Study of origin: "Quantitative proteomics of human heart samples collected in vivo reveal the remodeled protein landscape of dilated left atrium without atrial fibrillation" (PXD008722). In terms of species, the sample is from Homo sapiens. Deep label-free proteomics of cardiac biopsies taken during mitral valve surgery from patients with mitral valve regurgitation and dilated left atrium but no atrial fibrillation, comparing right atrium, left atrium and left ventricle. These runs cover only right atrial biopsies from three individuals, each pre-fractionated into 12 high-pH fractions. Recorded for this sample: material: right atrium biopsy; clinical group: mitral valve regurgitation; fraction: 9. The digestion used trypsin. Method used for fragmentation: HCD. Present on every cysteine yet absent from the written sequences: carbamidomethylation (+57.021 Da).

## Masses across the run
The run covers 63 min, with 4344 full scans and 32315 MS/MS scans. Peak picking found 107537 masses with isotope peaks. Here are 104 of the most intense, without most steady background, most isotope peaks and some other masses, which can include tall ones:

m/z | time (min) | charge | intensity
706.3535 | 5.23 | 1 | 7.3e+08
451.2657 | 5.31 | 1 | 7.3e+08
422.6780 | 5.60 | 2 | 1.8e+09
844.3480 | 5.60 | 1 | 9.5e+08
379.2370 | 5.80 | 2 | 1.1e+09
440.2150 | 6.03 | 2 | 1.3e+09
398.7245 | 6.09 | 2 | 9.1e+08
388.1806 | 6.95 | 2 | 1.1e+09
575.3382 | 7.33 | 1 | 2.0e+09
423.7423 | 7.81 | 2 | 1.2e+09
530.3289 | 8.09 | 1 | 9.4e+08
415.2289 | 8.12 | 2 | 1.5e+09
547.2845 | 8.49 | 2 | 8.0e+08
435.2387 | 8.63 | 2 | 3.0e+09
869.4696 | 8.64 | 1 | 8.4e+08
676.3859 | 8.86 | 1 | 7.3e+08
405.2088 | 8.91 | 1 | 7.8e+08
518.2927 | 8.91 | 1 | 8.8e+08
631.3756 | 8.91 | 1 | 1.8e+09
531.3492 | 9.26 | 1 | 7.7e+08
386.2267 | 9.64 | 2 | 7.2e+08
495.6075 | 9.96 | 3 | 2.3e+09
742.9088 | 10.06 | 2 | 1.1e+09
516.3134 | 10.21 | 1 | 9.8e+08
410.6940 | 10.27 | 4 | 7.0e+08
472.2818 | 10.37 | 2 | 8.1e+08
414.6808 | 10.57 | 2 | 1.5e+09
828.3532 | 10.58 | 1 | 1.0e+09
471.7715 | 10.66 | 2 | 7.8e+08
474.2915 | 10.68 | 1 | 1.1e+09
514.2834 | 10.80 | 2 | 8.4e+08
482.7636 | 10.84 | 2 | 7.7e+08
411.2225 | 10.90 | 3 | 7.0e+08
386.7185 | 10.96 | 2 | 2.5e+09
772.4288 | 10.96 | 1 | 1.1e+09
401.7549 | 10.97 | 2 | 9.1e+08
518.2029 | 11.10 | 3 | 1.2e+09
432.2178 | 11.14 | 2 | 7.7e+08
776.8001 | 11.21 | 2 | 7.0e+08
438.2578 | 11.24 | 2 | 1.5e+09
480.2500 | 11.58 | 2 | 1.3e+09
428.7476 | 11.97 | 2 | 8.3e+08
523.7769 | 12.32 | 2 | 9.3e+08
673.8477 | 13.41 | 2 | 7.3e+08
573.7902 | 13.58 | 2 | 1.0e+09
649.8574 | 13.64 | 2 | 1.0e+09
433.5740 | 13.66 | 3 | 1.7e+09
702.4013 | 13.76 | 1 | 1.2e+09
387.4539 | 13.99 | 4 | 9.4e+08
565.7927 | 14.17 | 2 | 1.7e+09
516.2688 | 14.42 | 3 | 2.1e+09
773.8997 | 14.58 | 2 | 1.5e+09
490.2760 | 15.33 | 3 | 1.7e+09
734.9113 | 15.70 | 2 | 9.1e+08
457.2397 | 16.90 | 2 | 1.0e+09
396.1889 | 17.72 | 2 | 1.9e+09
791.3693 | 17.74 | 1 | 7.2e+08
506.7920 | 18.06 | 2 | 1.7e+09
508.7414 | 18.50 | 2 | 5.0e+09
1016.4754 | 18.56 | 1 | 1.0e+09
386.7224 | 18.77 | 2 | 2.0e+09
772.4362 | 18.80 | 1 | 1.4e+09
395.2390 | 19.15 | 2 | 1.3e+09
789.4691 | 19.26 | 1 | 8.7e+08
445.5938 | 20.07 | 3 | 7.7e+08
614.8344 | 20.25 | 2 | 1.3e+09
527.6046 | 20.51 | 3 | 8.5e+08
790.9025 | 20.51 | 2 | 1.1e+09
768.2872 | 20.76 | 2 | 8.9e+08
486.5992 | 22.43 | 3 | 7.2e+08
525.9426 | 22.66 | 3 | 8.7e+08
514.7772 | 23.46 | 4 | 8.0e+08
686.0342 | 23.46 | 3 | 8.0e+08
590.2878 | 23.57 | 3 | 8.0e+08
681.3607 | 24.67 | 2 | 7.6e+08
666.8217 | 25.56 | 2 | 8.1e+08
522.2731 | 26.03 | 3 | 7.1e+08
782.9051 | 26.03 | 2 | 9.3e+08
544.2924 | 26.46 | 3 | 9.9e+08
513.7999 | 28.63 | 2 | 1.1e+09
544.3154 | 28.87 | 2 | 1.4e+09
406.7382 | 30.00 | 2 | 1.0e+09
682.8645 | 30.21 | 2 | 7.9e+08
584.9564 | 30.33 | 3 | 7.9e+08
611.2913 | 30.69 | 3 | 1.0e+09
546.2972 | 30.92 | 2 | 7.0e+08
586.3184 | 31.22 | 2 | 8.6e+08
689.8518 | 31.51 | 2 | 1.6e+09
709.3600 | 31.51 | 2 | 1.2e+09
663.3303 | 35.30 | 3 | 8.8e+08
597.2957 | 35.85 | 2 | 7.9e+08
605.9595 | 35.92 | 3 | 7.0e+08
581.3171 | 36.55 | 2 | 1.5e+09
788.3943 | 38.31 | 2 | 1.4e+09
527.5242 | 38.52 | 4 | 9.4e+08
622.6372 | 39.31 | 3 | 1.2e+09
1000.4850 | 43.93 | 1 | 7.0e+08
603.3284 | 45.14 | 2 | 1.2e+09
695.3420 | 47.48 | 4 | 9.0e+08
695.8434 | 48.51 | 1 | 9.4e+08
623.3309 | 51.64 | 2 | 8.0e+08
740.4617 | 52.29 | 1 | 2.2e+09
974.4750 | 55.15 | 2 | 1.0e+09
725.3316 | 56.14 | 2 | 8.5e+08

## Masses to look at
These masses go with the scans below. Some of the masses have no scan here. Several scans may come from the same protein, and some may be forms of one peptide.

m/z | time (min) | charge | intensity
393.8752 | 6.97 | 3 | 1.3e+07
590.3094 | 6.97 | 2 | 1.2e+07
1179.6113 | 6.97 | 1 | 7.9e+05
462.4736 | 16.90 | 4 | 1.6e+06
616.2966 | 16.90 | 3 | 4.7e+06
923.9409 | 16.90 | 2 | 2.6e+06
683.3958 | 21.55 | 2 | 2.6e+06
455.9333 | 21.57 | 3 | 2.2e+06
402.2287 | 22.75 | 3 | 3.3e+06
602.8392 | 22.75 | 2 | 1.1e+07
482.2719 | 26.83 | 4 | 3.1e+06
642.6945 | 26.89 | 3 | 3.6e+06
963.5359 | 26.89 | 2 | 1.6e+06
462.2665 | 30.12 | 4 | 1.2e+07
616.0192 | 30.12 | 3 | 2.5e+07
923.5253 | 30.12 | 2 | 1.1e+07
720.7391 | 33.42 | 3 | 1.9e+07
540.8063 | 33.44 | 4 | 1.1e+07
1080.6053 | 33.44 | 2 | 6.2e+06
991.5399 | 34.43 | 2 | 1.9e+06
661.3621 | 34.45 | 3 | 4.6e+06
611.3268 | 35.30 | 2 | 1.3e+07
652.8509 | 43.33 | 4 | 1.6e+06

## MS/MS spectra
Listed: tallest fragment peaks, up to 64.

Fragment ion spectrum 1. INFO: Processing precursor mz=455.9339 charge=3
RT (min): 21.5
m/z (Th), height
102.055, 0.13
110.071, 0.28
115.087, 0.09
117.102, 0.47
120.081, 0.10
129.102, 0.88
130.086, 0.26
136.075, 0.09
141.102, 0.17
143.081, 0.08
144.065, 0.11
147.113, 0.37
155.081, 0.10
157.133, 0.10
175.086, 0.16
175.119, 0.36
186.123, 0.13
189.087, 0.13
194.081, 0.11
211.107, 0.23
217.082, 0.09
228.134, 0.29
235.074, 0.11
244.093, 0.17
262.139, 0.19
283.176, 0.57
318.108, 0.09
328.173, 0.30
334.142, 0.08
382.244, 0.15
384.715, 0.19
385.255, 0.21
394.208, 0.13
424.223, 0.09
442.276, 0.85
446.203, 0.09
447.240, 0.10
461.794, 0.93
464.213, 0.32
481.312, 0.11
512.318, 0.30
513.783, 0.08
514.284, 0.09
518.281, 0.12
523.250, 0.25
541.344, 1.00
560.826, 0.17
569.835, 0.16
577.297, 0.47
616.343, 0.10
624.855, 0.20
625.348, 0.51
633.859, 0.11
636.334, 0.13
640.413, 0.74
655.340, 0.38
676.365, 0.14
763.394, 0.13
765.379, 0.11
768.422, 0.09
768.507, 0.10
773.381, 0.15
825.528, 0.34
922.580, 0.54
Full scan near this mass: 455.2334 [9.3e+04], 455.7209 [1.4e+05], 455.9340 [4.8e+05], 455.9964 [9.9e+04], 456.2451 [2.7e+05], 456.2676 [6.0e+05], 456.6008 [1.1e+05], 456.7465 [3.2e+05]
ID: VQDTPGKVVGPIR [0.99]
From: Titin (TTN, Q8WZ42)
Peak assignments: 541.344 is y5 | 461.794 is y9 2+ | 442.276 is y4 | 640.413 is y6 | 283.176 is internal PGK | 922.580 is y9 | 625.348 is y12-NH3 2+ | 175.119 is y1 | 825.528 is y8 | 512.318 is y10 2+ | 228.134 is b2 | 523.250 is b5-H2O | 211.107 is b2-NH3 | 385.255 is y3 | 624.855 is y12-H2O 2+ | 560.826 is y11-H2O 2+ | 244.093 is internal QD | 569.835 is y11 2+ | 382.244 is internal PGKV | 189.087 is internal DT-CO | 186.123 is internal GK | 633.859 is y12 2+ | 481.312 is internal PGKVV | 768.507 is y7 | 155.081 is internal PG | 217.082 is internal DT

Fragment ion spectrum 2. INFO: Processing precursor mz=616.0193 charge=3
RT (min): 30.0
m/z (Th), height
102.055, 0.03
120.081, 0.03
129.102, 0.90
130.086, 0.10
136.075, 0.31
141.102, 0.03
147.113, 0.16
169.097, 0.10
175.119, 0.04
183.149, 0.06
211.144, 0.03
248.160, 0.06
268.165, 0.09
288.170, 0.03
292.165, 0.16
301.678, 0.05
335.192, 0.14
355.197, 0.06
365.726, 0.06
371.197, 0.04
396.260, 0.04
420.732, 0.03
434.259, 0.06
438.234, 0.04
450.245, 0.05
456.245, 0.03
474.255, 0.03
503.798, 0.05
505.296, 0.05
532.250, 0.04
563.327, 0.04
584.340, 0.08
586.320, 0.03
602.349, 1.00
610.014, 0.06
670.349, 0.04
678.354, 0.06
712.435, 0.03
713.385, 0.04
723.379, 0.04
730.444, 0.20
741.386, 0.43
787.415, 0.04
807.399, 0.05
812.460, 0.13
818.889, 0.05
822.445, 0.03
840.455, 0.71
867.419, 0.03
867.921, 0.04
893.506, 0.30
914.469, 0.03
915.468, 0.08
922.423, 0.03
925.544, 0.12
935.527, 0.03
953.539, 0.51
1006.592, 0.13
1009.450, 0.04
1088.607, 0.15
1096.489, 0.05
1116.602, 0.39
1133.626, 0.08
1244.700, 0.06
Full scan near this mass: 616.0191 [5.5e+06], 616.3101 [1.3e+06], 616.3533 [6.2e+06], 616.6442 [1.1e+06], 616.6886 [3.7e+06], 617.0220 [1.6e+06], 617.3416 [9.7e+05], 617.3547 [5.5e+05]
ID: EALREAAVLYKPAVSTK [0.99]
From: Titin (TTN, Q8WZ42)
Peak assignments: 602.349 is y6 | 129.102 is y1-H2O | 840.455 is b8 | 953.539 is b9 | 741.386 is b7 | 1116.602 is b10 | 136.075 is immonium Y | 893.506 is y8 | 730.444 is y7 | 147.113 is y1 | 292.165 is internal YK | 1088.607 is a10 | 335.192 is y3 | 812.460 is a8 | 1006.592 is y9 | 925.544 is a9 | 169.097 is internal PA | 130.086 is y1-NH3 | 268.165 is internal PAV | 584.340 is y6-H2O | 248.160 is y2 | 1244.700 is b11 | 365.726 is y7 2+ | 434.259 is y4 | 355.197 is internal PAVS | 610.014 is precursor-H2O 3+ | 301.678 is y6 2+ | 503.798 is y9 2+ | 505.296 is y5 | 670.349 is b6 | 396.260 is internal KPAV | 723.379 is b7-H2O | 371.197 is b7 2+ | 822.445 is b8-H2O | 712.435 is y7-H2O | 102.055 is a1 | 935.527 is b9-H2O | 456.245 is internal PAVST | 420.732 is b8 2+ | 141.102 is internal PA-CO

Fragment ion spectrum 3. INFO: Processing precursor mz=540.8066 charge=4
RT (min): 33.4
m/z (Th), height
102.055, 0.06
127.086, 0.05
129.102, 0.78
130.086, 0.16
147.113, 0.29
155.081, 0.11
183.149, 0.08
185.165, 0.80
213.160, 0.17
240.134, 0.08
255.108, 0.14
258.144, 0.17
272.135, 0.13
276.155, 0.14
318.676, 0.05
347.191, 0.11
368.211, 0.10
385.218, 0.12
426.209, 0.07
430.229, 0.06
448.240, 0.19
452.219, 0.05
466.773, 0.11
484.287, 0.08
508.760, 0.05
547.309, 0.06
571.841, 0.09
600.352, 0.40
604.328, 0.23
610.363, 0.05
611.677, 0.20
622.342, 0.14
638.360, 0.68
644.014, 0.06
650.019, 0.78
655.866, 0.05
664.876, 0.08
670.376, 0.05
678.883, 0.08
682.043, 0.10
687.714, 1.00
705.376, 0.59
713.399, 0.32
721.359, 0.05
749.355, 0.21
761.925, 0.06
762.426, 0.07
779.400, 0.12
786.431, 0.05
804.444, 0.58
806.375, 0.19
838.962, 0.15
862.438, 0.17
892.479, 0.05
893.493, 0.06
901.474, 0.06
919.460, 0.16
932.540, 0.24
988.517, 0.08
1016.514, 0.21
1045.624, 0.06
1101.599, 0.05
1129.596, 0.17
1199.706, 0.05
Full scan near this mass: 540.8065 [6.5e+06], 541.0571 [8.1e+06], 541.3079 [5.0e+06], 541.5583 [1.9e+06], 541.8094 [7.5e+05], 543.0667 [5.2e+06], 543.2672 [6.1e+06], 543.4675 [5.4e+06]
ID: VLDRPGPPEGPLKVTGVTAEK [0.99]
From: Titin (TTN, Q8WZ42)
Peak assignments: 687.714 is y20 3+ | 185.165 is a2 | 650.019 is y19 3+ | 129.102 is y1-H2O | 638.360 is b6 | 705.376 is y7 | 804.444 is y8 | 600.352 is y12 2+ | 713.399 is y14 2+ | 147.113 is y1 | 932.540 is y9 | 604.328 is y6 | 611.677 is y18 3+ | 448.240 is y4 | 258.144 is y2-H2O | 213.160 is b2 | 130.086 is y1-NH3 | 838.962 is y17 2+ | 276.155 is y2 | 272.135 is internal DR | 385.218 is internal LDR | 466.773 is y9 2+ | 347.191 is y3 | 155.081 is internal PG | 368.211 is b7 2+ | 571.841 is y11 2+ | 484.287 is b4 | 678.883 is b13 2+ | 664.876 is y13 2+ | 426.209 is internal DRPG | 762.426 is y15 2+ iso1 | 102.055 is immonium E | 1045.624 is y10 | 761.925 is y15 2+ | 430.229 is y4-H2O | 547.309 is y5 | 1199.706 is y12 | 610.363 is a6 | 786.431 is y8-H2O | 655.866 is y13-H2O 2+ | 670.376 is b13-NH3 2+ | 127.086 is internal PG-CO

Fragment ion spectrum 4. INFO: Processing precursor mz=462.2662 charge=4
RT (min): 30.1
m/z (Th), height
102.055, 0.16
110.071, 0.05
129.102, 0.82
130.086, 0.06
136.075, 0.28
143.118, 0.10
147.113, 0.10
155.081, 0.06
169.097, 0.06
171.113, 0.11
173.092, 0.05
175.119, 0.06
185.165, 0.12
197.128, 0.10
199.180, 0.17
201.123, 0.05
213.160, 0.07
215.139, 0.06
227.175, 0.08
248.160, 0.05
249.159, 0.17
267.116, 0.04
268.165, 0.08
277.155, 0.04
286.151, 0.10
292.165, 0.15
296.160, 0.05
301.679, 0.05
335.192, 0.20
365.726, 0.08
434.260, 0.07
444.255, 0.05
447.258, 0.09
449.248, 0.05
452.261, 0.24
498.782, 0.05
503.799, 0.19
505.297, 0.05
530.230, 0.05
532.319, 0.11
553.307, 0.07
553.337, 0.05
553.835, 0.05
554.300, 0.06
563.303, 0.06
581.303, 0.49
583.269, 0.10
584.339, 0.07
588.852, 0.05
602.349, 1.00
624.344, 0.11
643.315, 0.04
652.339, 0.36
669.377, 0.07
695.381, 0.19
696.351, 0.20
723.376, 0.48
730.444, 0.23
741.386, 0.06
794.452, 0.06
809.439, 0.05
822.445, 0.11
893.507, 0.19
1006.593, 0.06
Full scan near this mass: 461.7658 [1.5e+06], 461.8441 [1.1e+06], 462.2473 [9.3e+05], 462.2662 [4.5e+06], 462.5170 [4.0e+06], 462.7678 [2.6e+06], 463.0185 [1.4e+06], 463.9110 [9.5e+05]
Same neutral mass as scan 2, at another charge and at about the same time. The peaks in common include that scan's y5, y6, y6 2+, y7, y7 2+, y8, y9 and y9 2+.
ID: EALREAAVLYKPAVSTK [0.99]
From: Titin (TTN, Q8WZ42)
Peak assignments: 602.349 is y6 | 129.102 is y1-H2O | 581.303 is b5-H2O | 723.376 is b7-H2O | 652.339 is b6-H2O | 136.075 is immonium Y | 452.261 is b4-H2O | 730.444 is y7 | 335.192 is y3 | 893.507 is y8 | 503.799 is y9 2+ | 249.159 is internal LY-CO | 102.055 is a1 | 292.165 is internal YK | 185.165 is internal VL-CO | 822.445 is b8-H2O | 171.113 is internal AV | 147.113 is y1 | 143.118 is internal AV-CO | 286.151 is internal RE | 447.258 is y8 2+ | 365.726 is y7 2+ | 268.165 is internal PAV | 434.260 is y4 | 584.339 is y6-H2O | 213.160 is internal VL | 169.097 is internal PA | 741.386 is b7 | 130.086 is y1-NH3 | 1006.593 is y9 | 505.297 is y5 | 553.835 is y10 2+ iso1 | 173.092 is a2 | 588.852 is y11 2+ | 301.679 is y6 2+ | 553.337 is y10 2+ | 248.160 is y2 | 296.160 is b3-H2O | 277.155 is internal LY

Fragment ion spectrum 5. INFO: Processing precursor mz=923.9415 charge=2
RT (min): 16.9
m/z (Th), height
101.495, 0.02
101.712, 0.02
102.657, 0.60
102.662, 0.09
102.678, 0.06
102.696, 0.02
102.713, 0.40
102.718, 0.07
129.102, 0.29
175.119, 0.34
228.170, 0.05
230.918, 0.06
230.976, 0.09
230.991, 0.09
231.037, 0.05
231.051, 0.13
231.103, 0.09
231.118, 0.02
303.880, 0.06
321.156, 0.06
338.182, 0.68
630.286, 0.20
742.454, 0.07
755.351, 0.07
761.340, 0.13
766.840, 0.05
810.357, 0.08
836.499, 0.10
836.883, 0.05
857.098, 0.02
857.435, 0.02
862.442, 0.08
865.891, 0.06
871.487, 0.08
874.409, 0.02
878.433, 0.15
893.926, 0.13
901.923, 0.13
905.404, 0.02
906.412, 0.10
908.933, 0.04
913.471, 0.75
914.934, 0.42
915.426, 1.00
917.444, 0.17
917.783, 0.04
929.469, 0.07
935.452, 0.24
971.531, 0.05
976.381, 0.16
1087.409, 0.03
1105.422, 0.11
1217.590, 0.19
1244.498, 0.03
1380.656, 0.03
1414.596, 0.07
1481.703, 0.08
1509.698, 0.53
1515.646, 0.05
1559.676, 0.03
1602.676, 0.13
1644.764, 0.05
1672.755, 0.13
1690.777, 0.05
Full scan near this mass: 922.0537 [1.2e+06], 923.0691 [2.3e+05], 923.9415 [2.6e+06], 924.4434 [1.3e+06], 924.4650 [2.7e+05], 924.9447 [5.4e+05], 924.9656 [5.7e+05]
ID: VKSTGLREGCEYEYR [0.99]
From: Titin (TTN, Q8WZ42)
Peak assignments: 915.426 is precursor-NH3 2+ | 338.182 is y2 | 1509.698 is b13 | 914.934 is precursor-H2O 2+ | 175.119 is y1 | 630.286 is y4 | 1217.590 is b11 | 976.381 is y7 | 1602.676 is y13-NH3 | 1672.755 is b14 | 1105.422 is y8 | 1481.703 is a13 | 810.357 is y13 2+ | 755.351 is b13 2+ | 1414.596 is y11-NH3 | 742.454 is b7 | 865.891 is y14-NH3 2+ | 321.156 is y2-NH3 | 766.840 is y12 2+ | 1644.764 is a14 | 1515.646 is y12-NH3 | 836.883 is b14 2+ | 228.170 is b2 | 1380.656 is b12 | 1244.498 is y9-NH3 | 1087.409 is y8-H2O | 874.409 is y14 2+

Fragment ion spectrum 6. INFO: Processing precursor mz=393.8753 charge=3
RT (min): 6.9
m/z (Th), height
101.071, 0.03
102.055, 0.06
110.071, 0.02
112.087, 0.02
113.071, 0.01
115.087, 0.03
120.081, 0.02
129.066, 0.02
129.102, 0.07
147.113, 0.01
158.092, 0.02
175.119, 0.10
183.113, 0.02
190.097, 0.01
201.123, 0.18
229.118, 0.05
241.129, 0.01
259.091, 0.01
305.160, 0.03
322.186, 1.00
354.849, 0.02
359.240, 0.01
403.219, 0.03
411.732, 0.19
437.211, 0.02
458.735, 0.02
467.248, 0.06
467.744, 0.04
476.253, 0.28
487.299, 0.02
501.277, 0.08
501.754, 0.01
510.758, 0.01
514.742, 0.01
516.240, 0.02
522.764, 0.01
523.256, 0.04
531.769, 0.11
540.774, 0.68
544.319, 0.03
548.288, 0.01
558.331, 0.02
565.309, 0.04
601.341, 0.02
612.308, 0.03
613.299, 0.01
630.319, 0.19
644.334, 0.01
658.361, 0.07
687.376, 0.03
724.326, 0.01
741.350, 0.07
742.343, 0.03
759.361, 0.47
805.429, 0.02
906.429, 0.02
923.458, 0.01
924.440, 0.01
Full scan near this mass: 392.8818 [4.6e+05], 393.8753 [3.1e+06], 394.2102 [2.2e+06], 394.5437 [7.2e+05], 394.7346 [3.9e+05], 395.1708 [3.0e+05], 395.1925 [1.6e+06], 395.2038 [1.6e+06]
ID: VEETRKDFR [0.99]
From: Titin (TTN, Q8WZ42)
Peak assignments: 322.186 is y2 | 540.774 is y8 2+ | 476.253 is y7 2+ | 411.732 is y6 2+ | 201.123 is a2 | 531.769 is y8-H2O 2+ | 175.119 is y1 | 501.277 is internal TRKD | 467.248 is y7-H2O 2+ | 102.055 is immonium E | 229.118 is b2 | 467.744 is y7-NH3 2+ | 565.309 is y4 | 305.160 is y2-NH3 | 403.219 is y6-NH3 2+ | 437.211 is y3 | 120.081 is immonium F | 158.092 is y1-NH3 | 112.087 is immonium R-NH3 | 805.429 is y6-NH3 | 516.240 is internal EETR | 548.288 is y4-NH3 | 259.091 is internal EE

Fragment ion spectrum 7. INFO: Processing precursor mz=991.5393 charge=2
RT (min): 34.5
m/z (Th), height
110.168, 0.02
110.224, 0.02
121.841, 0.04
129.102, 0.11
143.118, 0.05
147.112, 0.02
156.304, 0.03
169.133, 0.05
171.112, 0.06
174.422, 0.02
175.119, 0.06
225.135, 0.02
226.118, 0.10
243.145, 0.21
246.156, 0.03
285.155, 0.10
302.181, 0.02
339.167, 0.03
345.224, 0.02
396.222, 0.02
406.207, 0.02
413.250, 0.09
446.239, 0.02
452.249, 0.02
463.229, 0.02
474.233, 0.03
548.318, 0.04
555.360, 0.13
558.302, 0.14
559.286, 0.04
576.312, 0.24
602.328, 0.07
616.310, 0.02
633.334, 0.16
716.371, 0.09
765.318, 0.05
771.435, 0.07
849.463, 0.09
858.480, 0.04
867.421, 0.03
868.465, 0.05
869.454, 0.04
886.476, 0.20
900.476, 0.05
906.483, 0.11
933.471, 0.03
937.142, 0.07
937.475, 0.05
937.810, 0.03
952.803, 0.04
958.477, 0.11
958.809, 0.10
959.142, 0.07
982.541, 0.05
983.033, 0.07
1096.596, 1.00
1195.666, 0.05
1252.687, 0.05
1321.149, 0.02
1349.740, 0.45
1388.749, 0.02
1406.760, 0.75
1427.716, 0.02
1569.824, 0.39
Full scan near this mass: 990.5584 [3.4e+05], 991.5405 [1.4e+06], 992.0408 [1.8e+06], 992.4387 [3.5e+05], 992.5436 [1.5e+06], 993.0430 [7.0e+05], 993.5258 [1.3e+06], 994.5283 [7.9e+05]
ID: AVNKYGPGVPVESEPIVAR [0.99]
From: Titin (TTN, Q8WZ42)
Peak assignments: 1096.596 is y10 | 1406.760 is y14 | 1349.740 is y13 | 1569.824 is y15 | 576.312 is b5 | 243.145 is internal NK | 886.476 is b9 | 633.334 is b6 | 558.302 is b5-H2O | 555.360 is y5 | 906.483 is y17 2+ | 285.155 is b3 | 849.463 is y16 2+ | 413.250 is b4 | 983.033 is precursor-NH3 2+ | 771.435 is y7 | 171.112 is b2 | 175.119 is y1 | 143.118 is a2 | 900.476 is y8 | 868.465 is b9-H2O | 1252.687 is y12 | 982.541 is precursor-H2O 2+ | 1195.666 is y11 | 548.318 is a5 | 559.286 is b5-NH3 | 858.480 is a9 | 869.454 is b9-NH3 | 246.156 is y2 | 396.222 is b4-NH3 | 463.229 is internal NKYG | 345.224 is y3 | 616.310 is b6-NH3 | 1388.749 is y14-H2O | 406.207 is internal NKY | 446.239 is internal KYGP | 1427.716 is b14

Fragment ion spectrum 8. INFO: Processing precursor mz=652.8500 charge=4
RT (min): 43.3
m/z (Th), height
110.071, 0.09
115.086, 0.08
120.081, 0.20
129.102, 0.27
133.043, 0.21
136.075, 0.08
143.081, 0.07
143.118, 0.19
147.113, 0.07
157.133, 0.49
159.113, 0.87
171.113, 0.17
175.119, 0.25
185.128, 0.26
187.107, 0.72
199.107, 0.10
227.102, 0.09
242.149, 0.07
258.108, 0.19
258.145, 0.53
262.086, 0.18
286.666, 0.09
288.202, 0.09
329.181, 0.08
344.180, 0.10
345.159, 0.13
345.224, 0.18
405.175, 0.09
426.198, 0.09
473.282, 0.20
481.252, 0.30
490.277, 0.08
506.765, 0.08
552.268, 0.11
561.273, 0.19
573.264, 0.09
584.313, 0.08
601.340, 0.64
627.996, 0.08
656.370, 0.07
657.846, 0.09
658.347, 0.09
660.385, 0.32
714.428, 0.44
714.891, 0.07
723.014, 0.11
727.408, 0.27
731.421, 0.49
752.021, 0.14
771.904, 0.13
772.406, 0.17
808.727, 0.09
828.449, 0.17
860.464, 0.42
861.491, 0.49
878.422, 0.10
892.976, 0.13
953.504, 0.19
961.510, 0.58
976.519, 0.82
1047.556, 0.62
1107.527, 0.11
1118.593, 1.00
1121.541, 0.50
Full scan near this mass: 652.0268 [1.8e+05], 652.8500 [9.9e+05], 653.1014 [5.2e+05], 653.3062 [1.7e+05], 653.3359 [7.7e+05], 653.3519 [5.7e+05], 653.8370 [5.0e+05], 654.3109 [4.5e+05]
ID: AVDRLTAPELDIDANFKQTHVVR [0.90]
From: Titin (TTN, Q8WZ42)
Peak assignments: 258.145 is a3 | 727.408 is b7 | 175.119 is y1 | 120.081 is immonium F | 953.504 is b9 | 143.118 is a2 | 772.406 is y13 2+ iso1 | 171.113 is b2 | 828.449 is y14 2+ | 771.904 is y13 2+ | 892.976 is y15 2+ | 110.071 is immonium H | 658.347 is y11 2+ iso1 | 657.846 is y11 2+ | 627.996 is y16 3+ | 656.370 is b6

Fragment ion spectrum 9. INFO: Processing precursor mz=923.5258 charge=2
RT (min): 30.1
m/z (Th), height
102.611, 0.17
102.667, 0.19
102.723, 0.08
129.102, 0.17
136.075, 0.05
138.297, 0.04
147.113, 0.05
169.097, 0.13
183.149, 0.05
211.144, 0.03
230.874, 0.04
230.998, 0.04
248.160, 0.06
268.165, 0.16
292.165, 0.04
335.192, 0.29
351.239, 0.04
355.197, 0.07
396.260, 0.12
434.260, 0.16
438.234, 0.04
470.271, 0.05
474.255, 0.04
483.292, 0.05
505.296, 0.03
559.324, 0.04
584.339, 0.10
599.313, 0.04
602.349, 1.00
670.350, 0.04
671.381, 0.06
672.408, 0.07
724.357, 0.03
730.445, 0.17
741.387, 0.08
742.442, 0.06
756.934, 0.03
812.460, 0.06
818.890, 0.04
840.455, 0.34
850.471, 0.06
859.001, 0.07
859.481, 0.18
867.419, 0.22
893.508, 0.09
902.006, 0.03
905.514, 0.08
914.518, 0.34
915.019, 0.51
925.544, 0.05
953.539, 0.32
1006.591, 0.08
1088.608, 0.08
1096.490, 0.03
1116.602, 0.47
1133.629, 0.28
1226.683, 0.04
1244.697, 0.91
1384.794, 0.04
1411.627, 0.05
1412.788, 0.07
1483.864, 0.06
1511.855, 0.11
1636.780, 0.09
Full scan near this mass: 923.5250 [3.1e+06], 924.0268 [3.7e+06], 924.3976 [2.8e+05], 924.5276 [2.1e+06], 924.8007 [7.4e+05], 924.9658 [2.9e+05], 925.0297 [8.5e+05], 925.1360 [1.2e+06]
Same neutral mass as scan 2, in a different charge state and at about the same time. Recurring here: scan 2's y2, y3, y4, y5, y6, y7, y8 and y9.
ID: EALREAAVLYKPAVSTK [0.99]
From: Titin (TTN, Q8WZ42)
Peak assignments: 602.349 is y6 | 1244.697 is b11 | 915.019 is precursor-NH3 2+ | 1116.602 is b10 | 840.455 is b8 | 914.518 is precursor-H2O 2+ | 953.539 is b9 | 335.192 is y3 | 129.102 is y1-H2O | 730.445 is y7 | 434.260 is y4 | 268.165 is internal PAV | 169.097 is internal PA | 396.260 is internal KPAV | 1511.855 is b14 | 584.339 is y6-H2O | 893.508 is y8 | 1006.591 is y9 | 1088.608 is a10 | 741.387 is b7 | 859.001 is y16 2+ | 1412.788 is b13 | 355.197 is internal PAVS | 671.381 is b12 2+ | 850.471 is b16 2+ | 248.160 is y2 | 812.460 is a8 | 1483.864 is a14 | 147.113 is y1 | 925.544 is a9 | 136.075 is immonium Y | 470.271 is b4 | 292.165 is internal YK | 1226.683 is b11-H2O | 670.350 is b6 | 1384.794 is a13 | 599.313 is b5 | 505.296 is y5 | 724.357 is b7-NH3

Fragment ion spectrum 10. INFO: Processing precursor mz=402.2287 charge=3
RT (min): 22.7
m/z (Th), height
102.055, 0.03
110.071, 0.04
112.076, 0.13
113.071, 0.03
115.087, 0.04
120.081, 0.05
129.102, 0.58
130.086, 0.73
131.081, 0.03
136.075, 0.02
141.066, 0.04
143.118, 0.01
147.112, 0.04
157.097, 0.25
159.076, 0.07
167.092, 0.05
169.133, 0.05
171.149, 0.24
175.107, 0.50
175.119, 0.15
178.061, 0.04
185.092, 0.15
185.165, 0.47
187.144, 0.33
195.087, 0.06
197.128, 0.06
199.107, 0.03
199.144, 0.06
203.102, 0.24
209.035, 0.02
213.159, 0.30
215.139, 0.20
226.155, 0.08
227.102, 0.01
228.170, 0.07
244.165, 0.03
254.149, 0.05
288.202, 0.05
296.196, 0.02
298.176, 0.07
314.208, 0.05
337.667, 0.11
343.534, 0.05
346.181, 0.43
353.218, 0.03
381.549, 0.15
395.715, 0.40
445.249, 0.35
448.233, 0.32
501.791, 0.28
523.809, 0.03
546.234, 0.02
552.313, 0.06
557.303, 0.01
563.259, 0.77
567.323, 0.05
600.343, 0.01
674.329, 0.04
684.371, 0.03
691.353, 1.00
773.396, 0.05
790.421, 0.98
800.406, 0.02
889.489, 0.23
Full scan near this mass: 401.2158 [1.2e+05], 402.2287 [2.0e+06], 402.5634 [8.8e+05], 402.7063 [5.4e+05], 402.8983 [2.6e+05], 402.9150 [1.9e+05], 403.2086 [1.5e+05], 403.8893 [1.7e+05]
ID: TTLVVKDCIR [0.99]
From: Titin (TTN, Q8WZ42)
Peak assignments: 691.353 is y5 | 790.421 is y6 | 563.259 is y4 | 175.107 is a2 | 185.165 is internal LV-CO | 346.181 is y5 2+ | 395.715 is y6 2+ | 445.249 is y7 2+ | 187.144 is internal TL-CO | 448.233 is y3 | 213.159 is internal LV | 501.791 is y8 2+ | 203.102 is b2 | 171.149 is internal VV-CO | 889.489 is y7 | 215.139 is internal TL | 185.092 is b2-H2O | 175.119 is y1 | 337.667 is y5-NH3 2+ | 298.176 is b3-H2O | 228.170 is internal VK | 552.313 is y9 2+ | 197.128 is internal TL-H2O | 199.144 is internal VV | 288.202 is y2 | 773.396 is y6-NH3 | 314.208 is internal TLV | 674.329 is y5-NH3 | 546.234 is y4-NH3 | 296.196 is internal TLV-H2O

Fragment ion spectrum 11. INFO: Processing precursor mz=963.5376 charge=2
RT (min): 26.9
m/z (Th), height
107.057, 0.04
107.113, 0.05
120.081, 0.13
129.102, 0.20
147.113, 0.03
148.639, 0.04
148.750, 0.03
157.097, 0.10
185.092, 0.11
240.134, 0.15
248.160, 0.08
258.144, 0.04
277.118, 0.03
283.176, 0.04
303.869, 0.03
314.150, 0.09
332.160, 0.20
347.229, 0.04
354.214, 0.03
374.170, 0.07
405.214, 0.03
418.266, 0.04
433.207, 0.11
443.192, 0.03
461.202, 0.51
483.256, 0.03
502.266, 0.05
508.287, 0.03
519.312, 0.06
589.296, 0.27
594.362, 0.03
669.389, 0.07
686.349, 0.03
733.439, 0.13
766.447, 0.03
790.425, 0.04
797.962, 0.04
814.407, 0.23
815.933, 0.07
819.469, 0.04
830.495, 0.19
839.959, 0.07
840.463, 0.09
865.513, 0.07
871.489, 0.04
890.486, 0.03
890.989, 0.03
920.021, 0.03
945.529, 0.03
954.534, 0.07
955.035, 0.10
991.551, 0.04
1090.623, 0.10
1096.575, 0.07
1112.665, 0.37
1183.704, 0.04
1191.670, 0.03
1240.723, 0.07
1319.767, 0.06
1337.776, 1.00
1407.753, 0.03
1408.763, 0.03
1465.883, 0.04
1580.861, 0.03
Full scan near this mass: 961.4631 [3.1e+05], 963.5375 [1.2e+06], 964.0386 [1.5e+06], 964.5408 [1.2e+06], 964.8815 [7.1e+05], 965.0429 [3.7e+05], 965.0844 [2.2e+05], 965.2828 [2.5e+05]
ID: SPFEKPGAPGKPTITAVTK [0.99]
From: Titin (TTN, Q8WZ42)
Peak assignments: 1337.776 is y14 | 461.202 is b4 | 1112.665 is y11 | 589.296 is b5 | 814.407 is b8 | 129.102 is y1-H2O | 332.160 is b3 | 830.495 is y8 | 240.134 is internal EK-H2O | 733.439 is y7 | 120.081 is immonium F | 185.092 is b2 | 433.207 is a4 | 955.035 is precursor-H2O 2+ iso1 | 157.097 is a2 | 314.150 is b3-H2O | 840.463 is b17 2+ iso1 | 248.160 is y2 | 839.959 is b17 2+ | 954.534 is precursor-H2O 2+ | 1096.575 is b11 | 1240.723 is y13 | 374.170 is internal PFE | 669.389 is y14 2+ | 519.312 is y5 | 1319.767 is y14-H2O | 502.266 is internal PFEK | 418.266 is y4 | 347.229 is y3 | 258.144 is internal EK | 1465.883 is y15 | 871.489 is y17 2+ | 283.176 is internal KPG | 790.425 is b16 2+ | 1183.704 is y12 | 797.962 is y16 2+ | 443.192 is b4-H2O | 277.118 is internal FE | 890.989 is b18 2+ iso1 | 686.349 is b6 | 508.287 is internal PGAPGK | 920.021 is y18 2+ | 1408.763 is b14 iso1 | 147.113 is y1 | 1407.753 is b14 | 354.214 is internal KPGA | 594.362 is internal PGKPTI | 405.214 is internal FEK | 890.486 is b18 2+

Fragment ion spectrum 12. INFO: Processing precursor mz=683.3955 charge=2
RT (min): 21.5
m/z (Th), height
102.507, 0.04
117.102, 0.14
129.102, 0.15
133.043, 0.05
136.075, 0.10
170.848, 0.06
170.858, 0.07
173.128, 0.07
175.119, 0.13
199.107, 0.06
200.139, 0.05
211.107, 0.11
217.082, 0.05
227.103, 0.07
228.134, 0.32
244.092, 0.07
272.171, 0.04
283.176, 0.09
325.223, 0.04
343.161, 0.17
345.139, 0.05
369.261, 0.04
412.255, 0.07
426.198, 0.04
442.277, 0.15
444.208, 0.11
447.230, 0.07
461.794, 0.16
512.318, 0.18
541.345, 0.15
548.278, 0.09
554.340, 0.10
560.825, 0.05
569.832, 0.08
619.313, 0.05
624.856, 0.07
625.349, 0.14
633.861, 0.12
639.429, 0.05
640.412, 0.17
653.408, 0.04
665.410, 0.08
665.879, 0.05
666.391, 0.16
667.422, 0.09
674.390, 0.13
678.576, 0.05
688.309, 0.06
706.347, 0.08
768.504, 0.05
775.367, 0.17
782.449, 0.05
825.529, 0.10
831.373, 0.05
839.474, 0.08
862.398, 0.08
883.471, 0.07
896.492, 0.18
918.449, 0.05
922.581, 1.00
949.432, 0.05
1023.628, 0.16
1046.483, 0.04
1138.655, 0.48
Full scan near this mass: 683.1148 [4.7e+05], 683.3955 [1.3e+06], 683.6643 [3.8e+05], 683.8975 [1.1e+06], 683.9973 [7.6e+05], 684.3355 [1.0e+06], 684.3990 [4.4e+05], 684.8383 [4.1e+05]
Same neutral mass as scan 1, in a different charge state and at about the same time. The peaks in common include scan 1's y6, y7, y8, y9, y9 2+, y10 2+, y11 2+ and y12 2+.
ID: VQDTPGKVVGPIR [0.99]
From: Titin (TTN, Q8WZ42)
Peak assignments: 922.581 is y9 | 1138.655 is y11 | 228.134 is b2 | 512.318 is y10 2+ | 640.412 is y6 | 343.161 is b3 | 1023.628 is y10 | 461.794 is y9 2+ | 442.277 is y4 | 541.345 is y5 | 625.349 is y12-NH3 2+ | 175.119 is y1 | 674.390 is precursor-H2O 2+ | 633.861 is y12 2+ | 444.208 is b4 | 211.107 is b2-NH3 | 825.529 is y8 | 283.176 is internal PGK | 569.832 is y11 2+ | 244.092 is internal QD | 624.856 is y12-H2O 2+ | 199.107 is internal TP | 217.082 is internal DT | 345.139 is internal QDT | 560.825 is y11-H2O 2+ | 200.139 is a2 | 768.504 is y7 | 426.198 is b4-H2O

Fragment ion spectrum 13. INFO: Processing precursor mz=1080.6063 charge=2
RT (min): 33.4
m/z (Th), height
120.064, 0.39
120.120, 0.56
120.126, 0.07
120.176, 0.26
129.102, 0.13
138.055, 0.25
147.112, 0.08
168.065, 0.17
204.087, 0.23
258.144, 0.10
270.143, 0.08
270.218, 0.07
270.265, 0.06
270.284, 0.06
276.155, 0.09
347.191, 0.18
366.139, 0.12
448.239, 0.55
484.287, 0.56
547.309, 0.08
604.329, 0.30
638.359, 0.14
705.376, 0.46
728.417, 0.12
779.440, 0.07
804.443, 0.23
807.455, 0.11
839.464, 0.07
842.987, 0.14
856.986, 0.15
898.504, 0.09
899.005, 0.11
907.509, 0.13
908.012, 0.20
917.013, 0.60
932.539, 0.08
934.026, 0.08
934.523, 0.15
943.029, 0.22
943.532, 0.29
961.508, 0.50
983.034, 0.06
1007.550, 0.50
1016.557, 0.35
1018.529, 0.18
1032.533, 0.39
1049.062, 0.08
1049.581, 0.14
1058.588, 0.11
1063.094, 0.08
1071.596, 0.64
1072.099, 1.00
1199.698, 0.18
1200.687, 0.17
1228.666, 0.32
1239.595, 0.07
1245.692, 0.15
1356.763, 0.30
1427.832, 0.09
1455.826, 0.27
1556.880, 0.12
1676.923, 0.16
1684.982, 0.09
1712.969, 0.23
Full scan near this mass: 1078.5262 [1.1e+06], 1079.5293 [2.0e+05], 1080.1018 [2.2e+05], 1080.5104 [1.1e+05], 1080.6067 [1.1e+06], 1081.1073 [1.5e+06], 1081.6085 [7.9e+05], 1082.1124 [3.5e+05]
The same neutral mass as scan 3, at another charge and at about the same time. The peaks in common include that scan's y3, y4, y5, y6, y7, y8, y9 and y12.
ID: VLDRPGPPEGPLKVTGVTAEK [0.99]
From: Titin (TTN, Q8WZ42)
Peak assignments: 1072.099 is precursor-NH3 2+ | 1071.596 is precursor-H2O 2+ | 917.013 is y18 2+ | 484.287 is b4 | 448.239 is y4 | 1007.550 is b20 2+ | 961.508 is b9 | 705.376 is y7 | 1228.666 is b12 | 604.329 is y6 | 1356.763 is b13 | 943.532 is b19 2+ iso1 | 1455.826 is b14 | 1712.969 is b17 | 804.443 is y8 | 943.029 is b19 2+ | 908.012 is y18-H2O 2+ | 1018.529 is b10 | 1199.698 is y12 | 347.191 is y3 | 1676.923 is y17 | 856.986 is b17 2+ | 934.523 is b19-NH3 2+ | 638.359 is b6 | 129.102 is y1-H2O | 907.509 is b18 2+ | 1556.880 is b15 | 728.417 is b14 2+ | 807.455 is b16 2+ | 899.005 is b18-NH3 2+ | 258.144 is y2-H2O | 1684.982 is a17 | 1427.832 is a14 | 898.504 is b18-H2O 2+ | 276.155 is y2 | 934.026 is b19-H2O 2+ | 547.309 is y5 | 932.539 is y9 | 147.112 is y1

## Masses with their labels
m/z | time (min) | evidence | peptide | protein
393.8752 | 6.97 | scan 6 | VEETRKDFR | TTN
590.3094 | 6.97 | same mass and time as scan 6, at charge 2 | VEETRKDFR | TTN
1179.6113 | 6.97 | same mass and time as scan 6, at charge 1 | VEETRKDFR | TTN
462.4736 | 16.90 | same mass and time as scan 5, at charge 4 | VKSTGLREGCEYEYR | TTN
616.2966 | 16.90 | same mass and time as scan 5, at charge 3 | VKSTGLREGCEYEYR | TTN
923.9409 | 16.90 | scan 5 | VKSTGLREGCEYEYR | TTN
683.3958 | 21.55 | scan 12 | VQDTPGKVVGPIR | TTN
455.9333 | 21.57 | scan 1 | VQDTPGKVVGPIR | TTN
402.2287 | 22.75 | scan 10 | TTLVVKDCIR | TTN
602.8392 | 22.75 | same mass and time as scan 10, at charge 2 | TTLVVKDCIR | TTN
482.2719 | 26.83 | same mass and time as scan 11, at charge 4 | SPFEKPGAPGKPTITAVTK | TTN
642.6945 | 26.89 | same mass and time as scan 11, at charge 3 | SPFEKPGAPGKPTITAVTK | TTN
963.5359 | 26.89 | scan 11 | SPFEKPGAPGKPTITAVTK | TTN
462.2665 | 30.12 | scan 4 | EALREAAVLYKPAVSTK | TTN
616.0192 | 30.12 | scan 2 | EALREAAVLYKPAVSTK | TTN
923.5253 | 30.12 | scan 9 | EALREAAVLYKPAVSTK | TTN
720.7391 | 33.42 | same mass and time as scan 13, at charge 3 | VLDRPGPPEGPLKVTGVTAEK | TTN
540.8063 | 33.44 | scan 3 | VLDRPGPPEGPLKVTGVTAEK | TTN
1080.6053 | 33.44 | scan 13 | VLDRPGPPEGPLKVTGVTAEK | TTN
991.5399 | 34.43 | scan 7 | AVNKYGPGVPVESEPIVAR | TTN
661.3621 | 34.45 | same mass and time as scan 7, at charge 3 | AVNKYGPGVPVESEPIVAR | TTN
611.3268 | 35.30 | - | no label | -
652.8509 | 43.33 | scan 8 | AVDRLTAPELDIDANFKQTHVVR | TTN

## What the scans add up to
- Scans 1, 2, 3, 4, 5, 6, 7, 8, 9, 10, 11, 12 and 13: 9 peptides of Titin (TTN, Q8WZ42). These scans cover residues 25691-25700, 25725-25745, 26969-26983, 28975-28987, 29275-29297, 30143-30161, 31747-31765, 32860-32876 and 33078-33086 of its 34350 residues.